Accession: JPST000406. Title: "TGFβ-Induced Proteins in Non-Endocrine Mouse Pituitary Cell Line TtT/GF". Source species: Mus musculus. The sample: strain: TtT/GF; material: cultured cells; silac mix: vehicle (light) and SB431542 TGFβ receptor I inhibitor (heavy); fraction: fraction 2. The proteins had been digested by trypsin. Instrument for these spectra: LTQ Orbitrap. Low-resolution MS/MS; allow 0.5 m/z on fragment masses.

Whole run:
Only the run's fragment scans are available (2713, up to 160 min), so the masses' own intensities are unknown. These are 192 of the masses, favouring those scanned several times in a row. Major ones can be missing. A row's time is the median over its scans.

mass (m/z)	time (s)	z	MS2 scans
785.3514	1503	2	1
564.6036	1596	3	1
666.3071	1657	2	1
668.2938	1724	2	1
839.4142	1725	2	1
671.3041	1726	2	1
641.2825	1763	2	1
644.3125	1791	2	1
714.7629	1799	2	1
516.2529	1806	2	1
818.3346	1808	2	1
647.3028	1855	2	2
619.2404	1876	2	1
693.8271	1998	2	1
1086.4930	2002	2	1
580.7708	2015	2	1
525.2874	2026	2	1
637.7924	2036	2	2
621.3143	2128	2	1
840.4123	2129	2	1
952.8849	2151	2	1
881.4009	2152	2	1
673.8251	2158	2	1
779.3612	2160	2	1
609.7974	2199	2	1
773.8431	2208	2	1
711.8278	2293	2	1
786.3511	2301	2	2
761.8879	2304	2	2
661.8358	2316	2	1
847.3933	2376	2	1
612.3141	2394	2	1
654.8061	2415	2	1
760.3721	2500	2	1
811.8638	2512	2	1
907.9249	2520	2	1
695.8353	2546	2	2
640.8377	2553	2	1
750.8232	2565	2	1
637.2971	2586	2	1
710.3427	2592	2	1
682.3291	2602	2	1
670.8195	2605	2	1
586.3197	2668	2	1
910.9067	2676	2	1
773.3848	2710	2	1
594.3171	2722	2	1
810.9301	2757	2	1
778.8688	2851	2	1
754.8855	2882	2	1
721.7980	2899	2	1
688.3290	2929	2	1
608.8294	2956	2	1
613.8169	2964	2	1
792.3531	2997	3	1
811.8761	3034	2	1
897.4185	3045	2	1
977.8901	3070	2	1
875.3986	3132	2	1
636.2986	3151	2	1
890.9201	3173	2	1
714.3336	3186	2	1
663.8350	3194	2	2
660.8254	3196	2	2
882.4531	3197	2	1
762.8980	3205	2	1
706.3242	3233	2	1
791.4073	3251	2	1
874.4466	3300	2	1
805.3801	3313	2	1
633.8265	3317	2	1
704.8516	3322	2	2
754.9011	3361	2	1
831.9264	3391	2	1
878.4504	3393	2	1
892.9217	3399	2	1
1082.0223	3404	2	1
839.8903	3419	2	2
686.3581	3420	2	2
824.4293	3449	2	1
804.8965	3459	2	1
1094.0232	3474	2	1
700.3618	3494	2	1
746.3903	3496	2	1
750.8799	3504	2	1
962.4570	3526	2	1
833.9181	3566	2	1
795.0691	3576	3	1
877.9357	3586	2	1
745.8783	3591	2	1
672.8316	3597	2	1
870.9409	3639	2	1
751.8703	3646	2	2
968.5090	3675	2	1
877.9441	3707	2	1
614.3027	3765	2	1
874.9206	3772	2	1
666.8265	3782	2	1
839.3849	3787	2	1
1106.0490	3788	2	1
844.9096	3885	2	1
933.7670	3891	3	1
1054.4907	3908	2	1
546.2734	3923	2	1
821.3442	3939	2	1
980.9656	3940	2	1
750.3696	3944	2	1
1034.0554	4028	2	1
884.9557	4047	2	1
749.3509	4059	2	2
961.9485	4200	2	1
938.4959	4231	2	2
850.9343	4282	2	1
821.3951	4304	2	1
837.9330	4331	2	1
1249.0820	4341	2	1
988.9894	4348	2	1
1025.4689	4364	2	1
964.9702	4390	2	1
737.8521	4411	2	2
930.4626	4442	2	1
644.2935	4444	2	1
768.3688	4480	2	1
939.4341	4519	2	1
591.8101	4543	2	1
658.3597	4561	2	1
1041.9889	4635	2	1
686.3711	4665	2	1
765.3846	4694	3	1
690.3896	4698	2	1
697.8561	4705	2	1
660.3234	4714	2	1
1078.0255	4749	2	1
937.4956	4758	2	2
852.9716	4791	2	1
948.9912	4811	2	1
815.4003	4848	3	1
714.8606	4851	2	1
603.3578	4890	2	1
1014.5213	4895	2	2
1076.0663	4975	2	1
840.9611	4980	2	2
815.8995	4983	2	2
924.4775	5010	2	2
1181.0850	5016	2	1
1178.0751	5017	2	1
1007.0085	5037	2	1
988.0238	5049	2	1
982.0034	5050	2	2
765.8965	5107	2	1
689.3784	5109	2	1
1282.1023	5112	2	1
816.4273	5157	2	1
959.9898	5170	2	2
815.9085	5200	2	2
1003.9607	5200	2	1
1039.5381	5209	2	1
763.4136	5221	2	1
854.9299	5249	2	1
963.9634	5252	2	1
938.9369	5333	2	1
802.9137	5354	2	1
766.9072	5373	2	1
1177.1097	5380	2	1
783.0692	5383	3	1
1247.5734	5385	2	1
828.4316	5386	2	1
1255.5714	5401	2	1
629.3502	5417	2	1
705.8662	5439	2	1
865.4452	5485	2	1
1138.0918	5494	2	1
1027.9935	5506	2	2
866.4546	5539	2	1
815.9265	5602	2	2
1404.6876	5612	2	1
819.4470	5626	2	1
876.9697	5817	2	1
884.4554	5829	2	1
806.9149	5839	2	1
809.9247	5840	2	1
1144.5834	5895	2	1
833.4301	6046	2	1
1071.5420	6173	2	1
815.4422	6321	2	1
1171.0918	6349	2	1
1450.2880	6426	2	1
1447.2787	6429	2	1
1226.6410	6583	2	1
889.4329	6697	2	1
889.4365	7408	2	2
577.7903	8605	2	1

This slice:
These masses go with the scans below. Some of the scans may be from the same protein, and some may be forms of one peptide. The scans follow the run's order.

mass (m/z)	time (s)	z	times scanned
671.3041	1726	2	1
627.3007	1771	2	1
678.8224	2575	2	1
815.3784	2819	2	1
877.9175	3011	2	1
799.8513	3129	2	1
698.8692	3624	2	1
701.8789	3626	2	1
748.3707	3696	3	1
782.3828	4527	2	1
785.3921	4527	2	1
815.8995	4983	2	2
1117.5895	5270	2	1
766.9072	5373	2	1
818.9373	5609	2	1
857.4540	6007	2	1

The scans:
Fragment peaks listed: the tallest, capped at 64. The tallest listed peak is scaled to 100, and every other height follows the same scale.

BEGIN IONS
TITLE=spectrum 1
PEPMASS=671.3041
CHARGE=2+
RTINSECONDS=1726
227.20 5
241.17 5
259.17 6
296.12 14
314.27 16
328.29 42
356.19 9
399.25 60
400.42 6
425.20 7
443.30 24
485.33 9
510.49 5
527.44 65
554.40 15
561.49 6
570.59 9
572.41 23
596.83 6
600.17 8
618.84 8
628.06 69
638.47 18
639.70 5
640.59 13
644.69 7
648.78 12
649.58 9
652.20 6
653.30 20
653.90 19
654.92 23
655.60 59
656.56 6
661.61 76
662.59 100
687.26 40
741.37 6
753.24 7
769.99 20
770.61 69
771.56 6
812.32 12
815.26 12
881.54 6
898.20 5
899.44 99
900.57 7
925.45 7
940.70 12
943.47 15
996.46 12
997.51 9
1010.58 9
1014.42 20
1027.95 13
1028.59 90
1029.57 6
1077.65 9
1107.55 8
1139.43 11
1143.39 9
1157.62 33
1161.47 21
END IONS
Proposed peptide: SPEEEDQQAFR[Label:13C(6)]
Certainty: confident, 99%
Interpreted peaks: b3-H2O = 296.12, b3 = 314.27, y2 = 328.29, y3 = 399.25, y3 13C = 400.42, b4-H2O = 425.20, b4 = 443.30, y4-NH3 = 510.49, y4 = 527.44, b5-H2O = 554.40, b5 = 572.41, y10²⁺ = 628.06, y5-NH3 = 638.47, y5 = 655.60, y5 13C = 656.56, p-H2O²⁺ = 662.59, b6 = 687.26, y6 = 770.61, y6 13C = 771.56, b7 = 815.26, y7-H2O = 881.54, y7 = 899.44, y7 13C = 900.57, b8-H2O = 925.45, b8 = 943.47, b9-H2O = 996.46, y8-H2O = 1010.58, b9 = 1014.42, y8 = 1028.59, y8 13C = 1029.57, y9 = 1157.62, b10 = 1161.47

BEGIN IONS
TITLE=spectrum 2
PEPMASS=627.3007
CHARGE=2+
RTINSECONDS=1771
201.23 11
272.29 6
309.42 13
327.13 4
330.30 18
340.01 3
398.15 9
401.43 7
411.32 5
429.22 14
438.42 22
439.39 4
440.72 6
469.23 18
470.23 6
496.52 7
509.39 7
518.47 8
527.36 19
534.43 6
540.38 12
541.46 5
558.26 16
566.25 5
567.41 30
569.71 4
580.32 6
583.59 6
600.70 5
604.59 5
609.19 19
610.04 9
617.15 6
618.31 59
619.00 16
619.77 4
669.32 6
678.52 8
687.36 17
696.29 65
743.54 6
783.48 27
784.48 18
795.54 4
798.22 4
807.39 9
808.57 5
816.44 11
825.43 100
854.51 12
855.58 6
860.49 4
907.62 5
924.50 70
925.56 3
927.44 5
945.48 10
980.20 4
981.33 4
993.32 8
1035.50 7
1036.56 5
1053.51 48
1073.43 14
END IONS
Proposed peptide: SLEVEEEEQR[Label:13C(6)]
Certainty: confident, 99%
Interpreted peaks: b2 = 201.23, y2 = 309.42, b3 = 330.30, a4 = 401.43, b4-H2O = 411.32, b4 = 429.22, y3 = 438.42, y3 13C = 439.39, y8-H2O²⁺ = 518.47, y8²⁺ = 527.36, b5-H2O = 540.38, b5-H2O 13C = 541.46, b5 = 558.26, y4 = 567.41, p-H2O²⁺ = 618.31, b6-H2O = 669.32, y5-H2O = 678.52, b6 = 687.36, y5 = 696.29, y6-H2O = 807.39, y6-H2O 13C = 808.57, b7 = 816.44, y6 = 825.43, y7 = 924.50, y7 13C = 925.56, b8-H2O = 927.44, b8 = 945.48, y8-H2O = 1035.50, y8 = 1053.51, b9 = 1073.43

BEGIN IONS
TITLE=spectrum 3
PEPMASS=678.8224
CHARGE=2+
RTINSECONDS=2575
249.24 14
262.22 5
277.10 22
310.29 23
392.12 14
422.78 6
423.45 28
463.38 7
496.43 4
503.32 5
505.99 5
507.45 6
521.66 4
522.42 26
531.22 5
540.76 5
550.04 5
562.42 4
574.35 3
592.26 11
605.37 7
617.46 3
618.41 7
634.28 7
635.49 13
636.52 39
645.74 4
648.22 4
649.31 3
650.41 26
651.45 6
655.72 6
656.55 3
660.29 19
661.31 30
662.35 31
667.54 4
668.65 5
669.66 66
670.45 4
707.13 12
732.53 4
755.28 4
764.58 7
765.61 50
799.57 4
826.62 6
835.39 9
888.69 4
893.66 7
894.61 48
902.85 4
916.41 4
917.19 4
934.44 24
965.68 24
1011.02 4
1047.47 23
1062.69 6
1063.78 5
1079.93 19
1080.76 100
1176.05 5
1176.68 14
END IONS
Proposed peptide: FEDAEDQVLER[Label:13C(6)]
Certainty: confident, 99%
Interpreted peaks: a2 = 249.24, b2 = 277.10, y2 = 310.29, b3 = 392.12, y3 = 423.45, b4 = 463.38, y4 = 522.42, b5-H2O = 574.35, b5 = 592.26, y10²⁺ = 605.37, y5 = 650.41, y5 13C = 651.45, p-H2O²⁺ = 669.66, b6 = 707.13, y6 = 765.61, b7 = 835.39, y7 = 894.61, b8-H2O = 916.41, b8 = 934.44, y8 = 965.68, b9 = 1047.47, y9-H2O = 1062.69, y9-H2O 13C = 1063.78, y9 = 1080.76, b10 = 1176.68

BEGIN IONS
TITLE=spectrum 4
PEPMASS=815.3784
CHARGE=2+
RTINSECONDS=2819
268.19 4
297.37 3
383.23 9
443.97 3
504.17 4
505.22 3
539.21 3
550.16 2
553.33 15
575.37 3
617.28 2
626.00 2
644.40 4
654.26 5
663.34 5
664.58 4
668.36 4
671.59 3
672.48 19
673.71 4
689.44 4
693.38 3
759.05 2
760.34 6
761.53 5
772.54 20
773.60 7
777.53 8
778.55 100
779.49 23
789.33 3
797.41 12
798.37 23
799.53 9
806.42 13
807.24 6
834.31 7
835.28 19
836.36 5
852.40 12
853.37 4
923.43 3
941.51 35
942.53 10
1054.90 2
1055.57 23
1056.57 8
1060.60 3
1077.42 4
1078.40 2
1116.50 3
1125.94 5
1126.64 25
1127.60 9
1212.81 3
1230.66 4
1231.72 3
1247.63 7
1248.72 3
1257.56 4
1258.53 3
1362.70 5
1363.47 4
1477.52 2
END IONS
Proposed peptide: LGDSMANYPQGLDDK[Label:13C(6)]
Certainty: confident, 99%
Interpreted peaks: y3 = 383.23, b5 = 504.17, y5 = 553.33, b6 = 575.37, y6-H2O = 663.34, b7 = 689.44, y14²⁺ = 759.05, y7-H2O = 760.34, y7 = 778.55, y7 13C = 779.49, p-H2O²⁺ = 806.42, b8-H2O = 834.31, b8-NH3 = 835.28, b8-NH3 13C = 836.36, b8 = 852.40, b8 13C = 853.37, y8-H2O = 923.43, y8 = 941.51, y8 13C = 942.53, y9 = 1055.57, y9 13C = 1056.57, b10-NH3 = 1060.60, b10 = 1077.42, b10 13C = 1078.40, b11-H2O = 1116.50, y10 = 1126.64, y10 13C = 1127.60, b12-NH3 = 1230.66, b12-NH3 13C = 1231.72, b12 = 1247.63, b12 13C = 1248.72, y11 = 1257.56, y11 13C = 1258.53, b13 = 1362.70

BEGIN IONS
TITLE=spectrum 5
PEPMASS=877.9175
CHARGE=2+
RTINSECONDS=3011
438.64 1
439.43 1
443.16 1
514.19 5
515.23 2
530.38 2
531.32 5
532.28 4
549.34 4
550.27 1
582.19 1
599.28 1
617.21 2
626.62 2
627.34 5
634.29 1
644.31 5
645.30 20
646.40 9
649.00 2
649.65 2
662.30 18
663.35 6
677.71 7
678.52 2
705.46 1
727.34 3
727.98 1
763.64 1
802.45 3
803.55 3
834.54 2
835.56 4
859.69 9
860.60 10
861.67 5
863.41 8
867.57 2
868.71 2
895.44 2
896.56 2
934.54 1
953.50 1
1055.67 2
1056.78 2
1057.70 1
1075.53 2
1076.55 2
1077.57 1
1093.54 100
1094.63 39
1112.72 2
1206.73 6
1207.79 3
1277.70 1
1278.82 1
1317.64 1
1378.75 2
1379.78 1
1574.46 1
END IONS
Proposed peptide: DNFTAIPEGTNGVEER[Label:13C(6)]
Certainty: confident, 99%
Interpreted peaks: b5-H2O = 531.32, b5 = 549.34, b5 13C = 550.27, b6-H2O = 644.31, b6-NH3 = 645.30, b6-NH3 13C = 646.40, b6 = 662.30, b6 13C = 663.35, a8 = 860.60, y10-H2O = 1075.53, y10 = 1093.54, y10 13C = 1094.63, y11 = 1206.73, y11 13C = 1207.79

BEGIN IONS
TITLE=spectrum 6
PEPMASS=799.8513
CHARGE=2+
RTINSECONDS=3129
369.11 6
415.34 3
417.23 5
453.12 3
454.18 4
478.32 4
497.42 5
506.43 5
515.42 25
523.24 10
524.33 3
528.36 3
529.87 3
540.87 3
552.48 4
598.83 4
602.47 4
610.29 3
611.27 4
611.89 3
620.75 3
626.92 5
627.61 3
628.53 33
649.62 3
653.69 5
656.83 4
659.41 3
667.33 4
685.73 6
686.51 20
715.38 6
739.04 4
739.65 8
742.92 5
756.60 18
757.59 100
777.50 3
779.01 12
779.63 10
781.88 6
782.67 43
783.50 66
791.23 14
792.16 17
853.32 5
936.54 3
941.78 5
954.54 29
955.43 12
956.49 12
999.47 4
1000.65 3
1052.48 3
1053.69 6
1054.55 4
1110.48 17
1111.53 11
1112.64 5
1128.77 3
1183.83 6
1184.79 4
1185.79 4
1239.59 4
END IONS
Proposed peptide: DIMEGVTADDHMMK[Label:13C(6)]
Certainty: confident, 99%
Interpreted peaks: y3 = 415.34, b5-H2O = 528.36, y4 = 552.48, y5 = 667.33, y6 = 782.67, p-H2O²⁺ = 791.23, y8-H2O = 936.54, y8 = 954.54, y8 13C = 955.43, y9 = 1053.69, y9 13C = 1054.55, y10 = 1110.48, y10 13C = 1111.53, y11 = 1239.59

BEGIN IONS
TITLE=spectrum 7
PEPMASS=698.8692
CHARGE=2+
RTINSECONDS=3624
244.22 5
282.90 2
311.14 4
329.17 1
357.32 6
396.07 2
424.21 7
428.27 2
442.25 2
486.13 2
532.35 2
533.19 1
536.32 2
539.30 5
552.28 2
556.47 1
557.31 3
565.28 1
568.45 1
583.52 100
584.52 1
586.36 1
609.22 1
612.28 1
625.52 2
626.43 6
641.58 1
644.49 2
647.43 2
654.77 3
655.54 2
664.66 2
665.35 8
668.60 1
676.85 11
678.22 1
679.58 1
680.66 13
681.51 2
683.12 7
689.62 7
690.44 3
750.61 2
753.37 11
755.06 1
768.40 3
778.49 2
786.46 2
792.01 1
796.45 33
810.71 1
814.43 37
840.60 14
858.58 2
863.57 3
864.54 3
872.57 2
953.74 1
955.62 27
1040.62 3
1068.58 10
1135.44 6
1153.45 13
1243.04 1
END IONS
Proposed peptide: EAGALDSGIPELPK
Certainty: confident, 99%
Interpreted peaks: y2 = 244.22, b4-H2O = 311.14, y3 = 357.32, b5-H2O = 424.21, b5 = 442.25, b6-H2O = 539.30, b6 = 557.31, y5 = 583.52, y5 13C = 584.52, b7-H2O = 626.43, y7 = 753.37, a9 = 786.46, b9-H2O = 796.45, b9 = 814.43, y8 = 840.60, y9 = 955.62, b11 = 1040.62, y10 = 1068.58, b12-H2O = 1135.44, b12 = 1153.45

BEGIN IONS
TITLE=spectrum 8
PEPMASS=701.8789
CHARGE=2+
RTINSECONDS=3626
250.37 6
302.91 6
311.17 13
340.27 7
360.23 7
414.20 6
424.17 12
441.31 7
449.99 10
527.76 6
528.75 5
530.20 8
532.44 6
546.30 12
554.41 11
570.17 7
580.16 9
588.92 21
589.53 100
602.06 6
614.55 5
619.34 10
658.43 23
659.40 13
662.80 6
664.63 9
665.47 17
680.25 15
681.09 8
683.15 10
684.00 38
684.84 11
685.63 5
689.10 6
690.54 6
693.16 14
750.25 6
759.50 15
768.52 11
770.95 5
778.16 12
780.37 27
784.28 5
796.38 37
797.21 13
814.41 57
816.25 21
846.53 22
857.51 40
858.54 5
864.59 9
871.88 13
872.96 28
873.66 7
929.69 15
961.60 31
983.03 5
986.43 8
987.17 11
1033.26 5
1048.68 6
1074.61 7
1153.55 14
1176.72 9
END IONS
Against scan 7, this peptide measures about 6.02 Da heavier. The peaks in common include that scan's b9 and b12. Moved by the same mass: scan 7's y2 to 250.37, y5 to 589.53, y7 to 759.50, y8 to 846.53, y9 to 961.60.
Proposed peptide: EAGALDSGIPELPK[Label:13C(6)]
Certainty: confident, 99%
Interpreted peaks: y2 = 250.37, b4-H2O = 311.17, a5 = 414.20, b5-H2O = 424.17, y5 = 589.53, y12²⁺ = 602.06, p-H2O²⁺ = 693.16, y7 = 759.50, b9-H2O = 796.38, b9-H2O 13C = 797.21, b9 = 814.41, y8 = 846.53, y9 = 961.60, y10 = 1074.61, b12 = 1153.55

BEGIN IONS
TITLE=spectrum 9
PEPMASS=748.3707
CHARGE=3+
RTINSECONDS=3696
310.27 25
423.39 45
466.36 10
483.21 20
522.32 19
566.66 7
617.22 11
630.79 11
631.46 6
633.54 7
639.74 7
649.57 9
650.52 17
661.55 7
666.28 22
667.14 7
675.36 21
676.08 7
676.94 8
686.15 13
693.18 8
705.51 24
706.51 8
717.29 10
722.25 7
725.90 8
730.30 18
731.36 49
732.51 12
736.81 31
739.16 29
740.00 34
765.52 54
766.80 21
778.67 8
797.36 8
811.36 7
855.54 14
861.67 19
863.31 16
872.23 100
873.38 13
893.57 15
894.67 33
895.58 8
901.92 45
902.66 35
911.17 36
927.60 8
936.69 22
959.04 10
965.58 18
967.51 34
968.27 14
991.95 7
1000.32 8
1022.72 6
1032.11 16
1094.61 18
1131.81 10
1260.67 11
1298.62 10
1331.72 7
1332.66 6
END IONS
Proposed peptide: ENQEPLR[Label:13C(6)]FEEAEDQVLER[Label:13C(6)]
Certainty: confident, 99%
Interpreted peaks: y2 = 310.27, y3 = 423.39, b4-H2O or y8²⁺ = 483.21, y4 = 522.32, y5-NH3 = 633.54, b10²⁺ = 639.74, y5 = 650.52, b11²⁺ = 675.36, y11-H2O²⁺ = 676.94, y11²⁺ = 686.15, y17³⁺ = 705.51, b12²⁺ = 740.00, y6 = 765.52, y12²⁺ = 766.80, b13²⁺ = 797.36, b7-H2O = 855.54, b14²⁺ = 861.67, y14²⁺ = 872.23, y7 = 894.67, y7 13C = 895.58, b15-H2O²⁺ = 901.92, b15²⁺ = 911.17, y15-H2O²⁺ = 927.60, y15²⁺ = 936.69, y8 = 965.58, b16²⁺ = 967.51, b17²⁺ = 1032.11, y9 = 1094.61, b10-H2O = 1260.67, b11-H2O = 1331.72

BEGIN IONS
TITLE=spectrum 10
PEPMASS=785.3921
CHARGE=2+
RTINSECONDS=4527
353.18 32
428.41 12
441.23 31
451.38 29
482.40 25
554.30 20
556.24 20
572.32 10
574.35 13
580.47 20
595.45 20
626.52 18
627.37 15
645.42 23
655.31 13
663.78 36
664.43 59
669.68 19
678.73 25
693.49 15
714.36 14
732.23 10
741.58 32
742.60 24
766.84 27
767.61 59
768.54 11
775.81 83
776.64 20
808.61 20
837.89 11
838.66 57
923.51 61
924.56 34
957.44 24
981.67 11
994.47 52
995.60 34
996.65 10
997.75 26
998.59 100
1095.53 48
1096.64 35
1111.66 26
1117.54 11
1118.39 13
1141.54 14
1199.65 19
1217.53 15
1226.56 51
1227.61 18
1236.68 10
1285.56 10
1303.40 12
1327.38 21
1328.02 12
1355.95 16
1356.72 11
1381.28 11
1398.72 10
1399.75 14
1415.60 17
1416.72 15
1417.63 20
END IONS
Proposed peptide: EITDLC[Carbamidomethyl]NELESLK[Label:13C(6)]
Certainty: confident, 99%
Interpreted peaks: y3 = 353.18, b4-H2O = 441.23, y4 = 482.40, b5-H2O = 554.30, b5 = 572.32, y5 = 595.45, y11²⁺ = 664.43, b6-H2O = 714.36, b6 = 732.23, y7 = 838.66, b8-H2O = 957.44, y8 = 998.59, y9 = 1111.66, b10-H2O = 1199.65, b10 = 1217.53, y10 = 1226.56, y10 13C = 1227.61, b12-H2O = 1399.75, b12 = 1417.63

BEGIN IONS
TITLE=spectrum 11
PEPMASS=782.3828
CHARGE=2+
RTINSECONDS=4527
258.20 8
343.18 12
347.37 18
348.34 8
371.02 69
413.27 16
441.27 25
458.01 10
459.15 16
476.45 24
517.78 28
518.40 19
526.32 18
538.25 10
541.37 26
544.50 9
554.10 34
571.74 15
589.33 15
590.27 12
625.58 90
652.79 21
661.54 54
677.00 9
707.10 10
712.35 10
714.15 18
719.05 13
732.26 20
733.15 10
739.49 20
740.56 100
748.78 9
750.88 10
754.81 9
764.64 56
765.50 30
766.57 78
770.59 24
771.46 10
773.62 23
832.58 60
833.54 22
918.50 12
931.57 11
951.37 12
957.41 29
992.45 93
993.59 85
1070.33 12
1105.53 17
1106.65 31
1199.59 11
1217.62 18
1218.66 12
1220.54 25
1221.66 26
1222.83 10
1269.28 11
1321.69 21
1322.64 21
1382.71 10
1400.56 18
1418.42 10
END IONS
Relative to scan 10, this peptide measures about 6.02 Da lighter. The peaks in common include scan 10's b6 and b10. Shifted by that mass: that scan's y3 to 347.37, y4 to 476.45, y5 to 589.33, y7 to 832.58, y8 to 992.45.
Proposed peptide: EITDLC[Carbamidomethyl]NELESLK
Certainty: confident, 99%
Interpreted peaks: y3 = 347.37, b4-H2O = 441.27, b4 = 459.15, y4 = 476.45, y5 = 589.33, y11²⁺ = 661.54, b6 = 732.26, b6 13C = 733.15, p-H2O²⁺ = 773.62, y7 = 832.58, y7 13C = 833.54, b8-H2O = 957.41, y8 = 992.45, y9 = 1105.53, b10-H2O = 1199.59, b10 = 1217.62, b10 13C = 1218.66, y10 = 1220.54, y11 = 1321.69, y11 13C = 1322.64

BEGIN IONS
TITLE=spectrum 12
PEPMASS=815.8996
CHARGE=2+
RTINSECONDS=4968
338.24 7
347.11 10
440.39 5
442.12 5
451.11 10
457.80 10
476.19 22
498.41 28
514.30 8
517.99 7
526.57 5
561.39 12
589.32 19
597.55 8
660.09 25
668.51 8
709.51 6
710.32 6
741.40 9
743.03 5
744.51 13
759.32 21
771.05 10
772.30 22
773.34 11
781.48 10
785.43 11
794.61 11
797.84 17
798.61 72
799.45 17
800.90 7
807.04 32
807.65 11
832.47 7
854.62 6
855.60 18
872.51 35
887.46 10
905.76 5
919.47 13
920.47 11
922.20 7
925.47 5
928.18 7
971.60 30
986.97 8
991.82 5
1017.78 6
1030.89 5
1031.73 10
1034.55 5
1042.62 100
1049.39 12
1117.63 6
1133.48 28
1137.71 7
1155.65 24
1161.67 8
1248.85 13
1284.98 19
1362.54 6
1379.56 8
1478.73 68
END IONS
Proposed peptide: C[Carbamidomethyl]GEEIAVQFVDMVK[Label:13C(6)]
Certainty: confident, 99%
Interpreted peaks: b3 = 347.11, b4 = 476.19, y4 = 498.41, a5 = 561.39, b5 = 589.32, y5 = 597.55, b6 = 660.09, b7-H2O = 741.40, y6 = 744.51, b7 = 759.32, p-H2O²⁺ = 807.04, y7-H2O = 854.62, y7 = 872.51, b8 = 887.46, y8 = 971.60, b9 = 1034.55, y9 = 1042.62, b10 = 1133.48, y10-H2O = 1137.71, y10 = 1155.65, b11 = 1248.85, y11 = 1284.98, b12-NH3 = 1362.54, b12 = 1379.56, b13 = 1478.73

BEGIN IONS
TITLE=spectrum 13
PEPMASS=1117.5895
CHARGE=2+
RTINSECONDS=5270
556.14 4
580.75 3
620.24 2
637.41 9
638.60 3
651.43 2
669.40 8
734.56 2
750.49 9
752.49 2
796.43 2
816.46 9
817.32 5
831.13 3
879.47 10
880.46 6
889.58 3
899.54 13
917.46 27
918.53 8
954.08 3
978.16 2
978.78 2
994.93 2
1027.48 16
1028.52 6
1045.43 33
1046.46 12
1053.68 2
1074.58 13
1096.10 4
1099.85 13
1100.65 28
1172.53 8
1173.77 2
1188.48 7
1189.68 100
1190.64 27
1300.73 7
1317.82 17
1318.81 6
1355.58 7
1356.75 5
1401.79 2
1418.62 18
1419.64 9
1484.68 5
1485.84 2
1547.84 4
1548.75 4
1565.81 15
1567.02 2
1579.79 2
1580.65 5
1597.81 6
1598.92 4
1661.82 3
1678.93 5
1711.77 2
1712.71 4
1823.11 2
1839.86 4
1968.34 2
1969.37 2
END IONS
Proposed peptide: DIVEVLFTQPNVELNQQNK[Label:13C(6)]
Certainty: confident, 99%
Interpreted peaks: y5 = 637.41, y5 13C = 638.60, b6-H2O = 651.43, b6 = 669.40, y6 = 750.49, b7 = 816.46, b7 13C = 817.32, y7 = 879.47, y7 13C = 880.46, b8-H2O = 899.54, b8 = 917.46, b8 13C = 918.53, y16²⁺ = 954.08, b9-H2O = 1027.48, b9 = 1045.43, b9 13C = 1046.46, y9-H2O = 1074.58, y10-NH3 = 1172.53, y10 = 1189.68, y10 13C = 1190.64, y11-NH3 = 1300.73, y11 = 1317.82, y11 13C = 1318.81, y12 = 1418.62, y12 13C = 1419.64, b13 = 1484.68, b13 13C = 1485.84, y13-H2O = 1547.84, y13-NH3 = 1548.75, y13 = 1565.81, b14-H2O = 1579.79, b14 = 1597.81, b14 13C = 1598.92, y14-NH3 = 1661.82, y14 = 1678.93, b15 = 1711.77, b16 = 1839.86

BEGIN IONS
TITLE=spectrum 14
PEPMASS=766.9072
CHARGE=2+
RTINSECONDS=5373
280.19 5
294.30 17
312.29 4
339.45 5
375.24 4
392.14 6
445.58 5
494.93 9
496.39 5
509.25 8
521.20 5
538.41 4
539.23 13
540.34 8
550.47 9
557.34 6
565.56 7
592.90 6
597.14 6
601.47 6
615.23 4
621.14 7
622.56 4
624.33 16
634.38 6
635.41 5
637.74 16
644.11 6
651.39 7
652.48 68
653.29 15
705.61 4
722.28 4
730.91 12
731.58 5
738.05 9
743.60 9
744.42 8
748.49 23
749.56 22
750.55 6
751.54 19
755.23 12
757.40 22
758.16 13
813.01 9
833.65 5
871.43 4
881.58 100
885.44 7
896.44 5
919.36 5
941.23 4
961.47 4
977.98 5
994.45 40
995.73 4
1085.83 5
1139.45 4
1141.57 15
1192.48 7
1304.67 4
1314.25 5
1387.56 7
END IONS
Proposed peptide: DIYFLPFQDQLK[Label:13C(6)]
Certainty: confident, 99%
Interpreted peaks: b3 = 392.14, y4 = 509.25, b4-H2O = 521.20, b4 = 539.23, a5 = 624.33, b5-H2O = 634.38, b5 = 652.48, b5 13C = 653.29, y7 = 881.58, b7 = 896.44, y8 = 994.45, b9 = 1139.45, y9 = 1141.57, y10 = 1304.67

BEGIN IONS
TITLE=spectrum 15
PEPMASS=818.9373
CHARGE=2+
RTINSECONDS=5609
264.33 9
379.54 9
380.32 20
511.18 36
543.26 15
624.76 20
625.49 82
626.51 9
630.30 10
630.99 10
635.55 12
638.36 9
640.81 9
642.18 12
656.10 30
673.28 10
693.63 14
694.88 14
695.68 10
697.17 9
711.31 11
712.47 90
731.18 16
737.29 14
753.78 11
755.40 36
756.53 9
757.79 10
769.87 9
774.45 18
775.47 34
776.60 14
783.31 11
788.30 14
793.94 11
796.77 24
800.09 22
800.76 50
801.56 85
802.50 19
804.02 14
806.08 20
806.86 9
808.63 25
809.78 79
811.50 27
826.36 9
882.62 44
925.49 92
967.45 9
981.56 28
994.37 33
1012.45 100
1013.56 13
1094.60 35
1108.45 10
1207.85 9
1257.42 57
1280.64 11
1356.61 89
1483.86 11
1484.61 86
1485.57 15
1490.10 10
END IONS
Proposed peptide: DDGAAILVAVSNMVQK[Label:13C(6)]
Certainty: confident, 99%
Interpreted peaks: y3 = 380.32, y4 = 511.18, b6 = 543.26, y5 = 625.49, y5 13C = 626.51, b7-H2O = 638.36, b7 = 656.10, y6 = 712.47, b8-H2O = 737.29, b8 = 755.40, b8 13C = 756.53, p-H2O²⁺ = 809.78, y7 = 811.50, b9 = 826.36, y8 = 882.62, b10 = 925.49, y9 = 981.56, b11 = 1012.45, b11 13C = 1013.56, y10 = 1094.60, b12-H2O = 1108.45, y11 = 1207.85, b13 = 1257.42, b14 = 1356.61, b15 = 1484.61, b15 13C = 1485.57

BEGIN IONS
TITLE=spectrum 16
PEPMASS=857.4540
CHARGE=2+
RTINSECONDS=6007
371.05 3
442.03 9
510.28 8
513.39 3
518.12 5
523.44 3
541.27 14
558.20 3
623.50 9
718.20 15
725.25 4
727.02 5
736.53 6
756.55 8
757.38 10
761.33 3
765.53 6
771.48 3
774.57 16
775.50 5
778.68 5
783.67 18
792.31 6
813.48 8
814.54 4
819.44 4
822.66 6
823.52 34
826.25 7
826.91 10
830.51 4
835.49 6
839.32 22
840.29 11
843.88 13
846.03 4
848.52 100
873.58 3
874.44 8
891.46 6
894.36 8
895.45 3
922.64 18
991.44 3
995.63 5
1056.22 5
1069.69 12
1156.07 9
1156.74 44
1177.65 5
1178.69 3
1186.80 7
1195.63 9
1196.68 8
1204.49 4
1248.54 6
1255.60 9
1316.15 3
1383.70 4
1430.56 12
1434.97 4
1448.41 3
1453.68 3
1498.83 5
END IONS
Proposed peptide: QSDQVSFVSLIEDLK[Label:13C(6)]
Certainty: confident, 99%
Interpreted peaks: y4 = 510.28, b5-NH3 = 541.27, b5 = 558.20, y5 = 623.50, y6 = 736.53, b7 = 792.31, y7 = 823.52, p-H2O²⁺ = 848.52, b8-H2O = 873.58, b8-NH3 = 874.44, b8 = 891.46, y8 = 922.64, y9 = 1069.69, y10 = 1156.74, b11-H2O = 1186.80, y11 = 1255.60, y13 = 1498.83

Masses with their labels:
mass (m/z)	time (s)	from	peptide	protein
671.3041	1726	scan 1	SPEEEDQQAFR[Label:13C(6)]	Nes
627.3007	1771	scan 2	SLEVEEEEQR[Label:13C(6)]	Nes
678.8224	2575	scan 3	FEDAEDQVLER[Label:13C(6)]	Nes
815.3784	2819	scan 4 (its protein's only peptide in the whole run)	LGDSMANYPQGLDDK[Label:13C(6)]	Nrn1 (rests on one peptide)
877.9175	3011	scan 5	DNFTAIPEGTNGVEER[Label:13C(6)]	Dpysl3
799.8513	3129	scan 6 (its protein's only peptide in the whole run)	DIMEGVTADDHMMK[Label:13C(6)]	Znf326 (rests on one peptide)
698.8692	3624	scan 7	EAGALDSGIPELPK	Nes
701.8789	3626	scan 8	EAGALDSGIPELPK[Label:13C(6)]	Nes
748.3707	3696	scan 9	ENQEPLR[Label:13C(6)]FEEAEDQVLER[Label:13C(6)]	Nes
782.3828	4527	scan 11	EITDLC[Carbamidomethyl]NELESLK	Ktn1
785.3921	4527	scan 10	EITDLC[Carbamidomethyl]NELESLK[Label:13C(6)]	Ktn1
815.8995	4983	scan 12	C[Carbamidomethyl]GEEIAVQFVDMVK[Label:13C(6)]	Phgdh
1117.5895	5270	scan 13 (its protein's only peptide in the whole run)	DIVEVLFTQPNVELNQQNK[Label:13C(6)]	Ostf1 (rests on one peptide)
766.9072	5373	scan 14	DIYFLPFQDQLK[Label:13C(6)]	Vwa8
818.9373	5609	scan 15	DDGAAILVAVSNMVQK[Label:13C(6)]	Ndufs1
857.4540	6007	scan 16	QSDQVSFVSLIEDLK[Label:13C(6)]	Ktn1

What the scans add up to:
- Scans 1, 2, 3, 7, 8 and 9: 5 peptides of Nestin (Nes, Q6P5H2). These scans cover residues 702-719, 731-741, 753-763, 862-871 and 1403-1416 of its 1864 residues.
- Scans 10, 11 and 16: 2 peptides of Kinectin (Ktn1, Q61595). These scans cover residues 789-803 and 983-995 of its 1327 residues.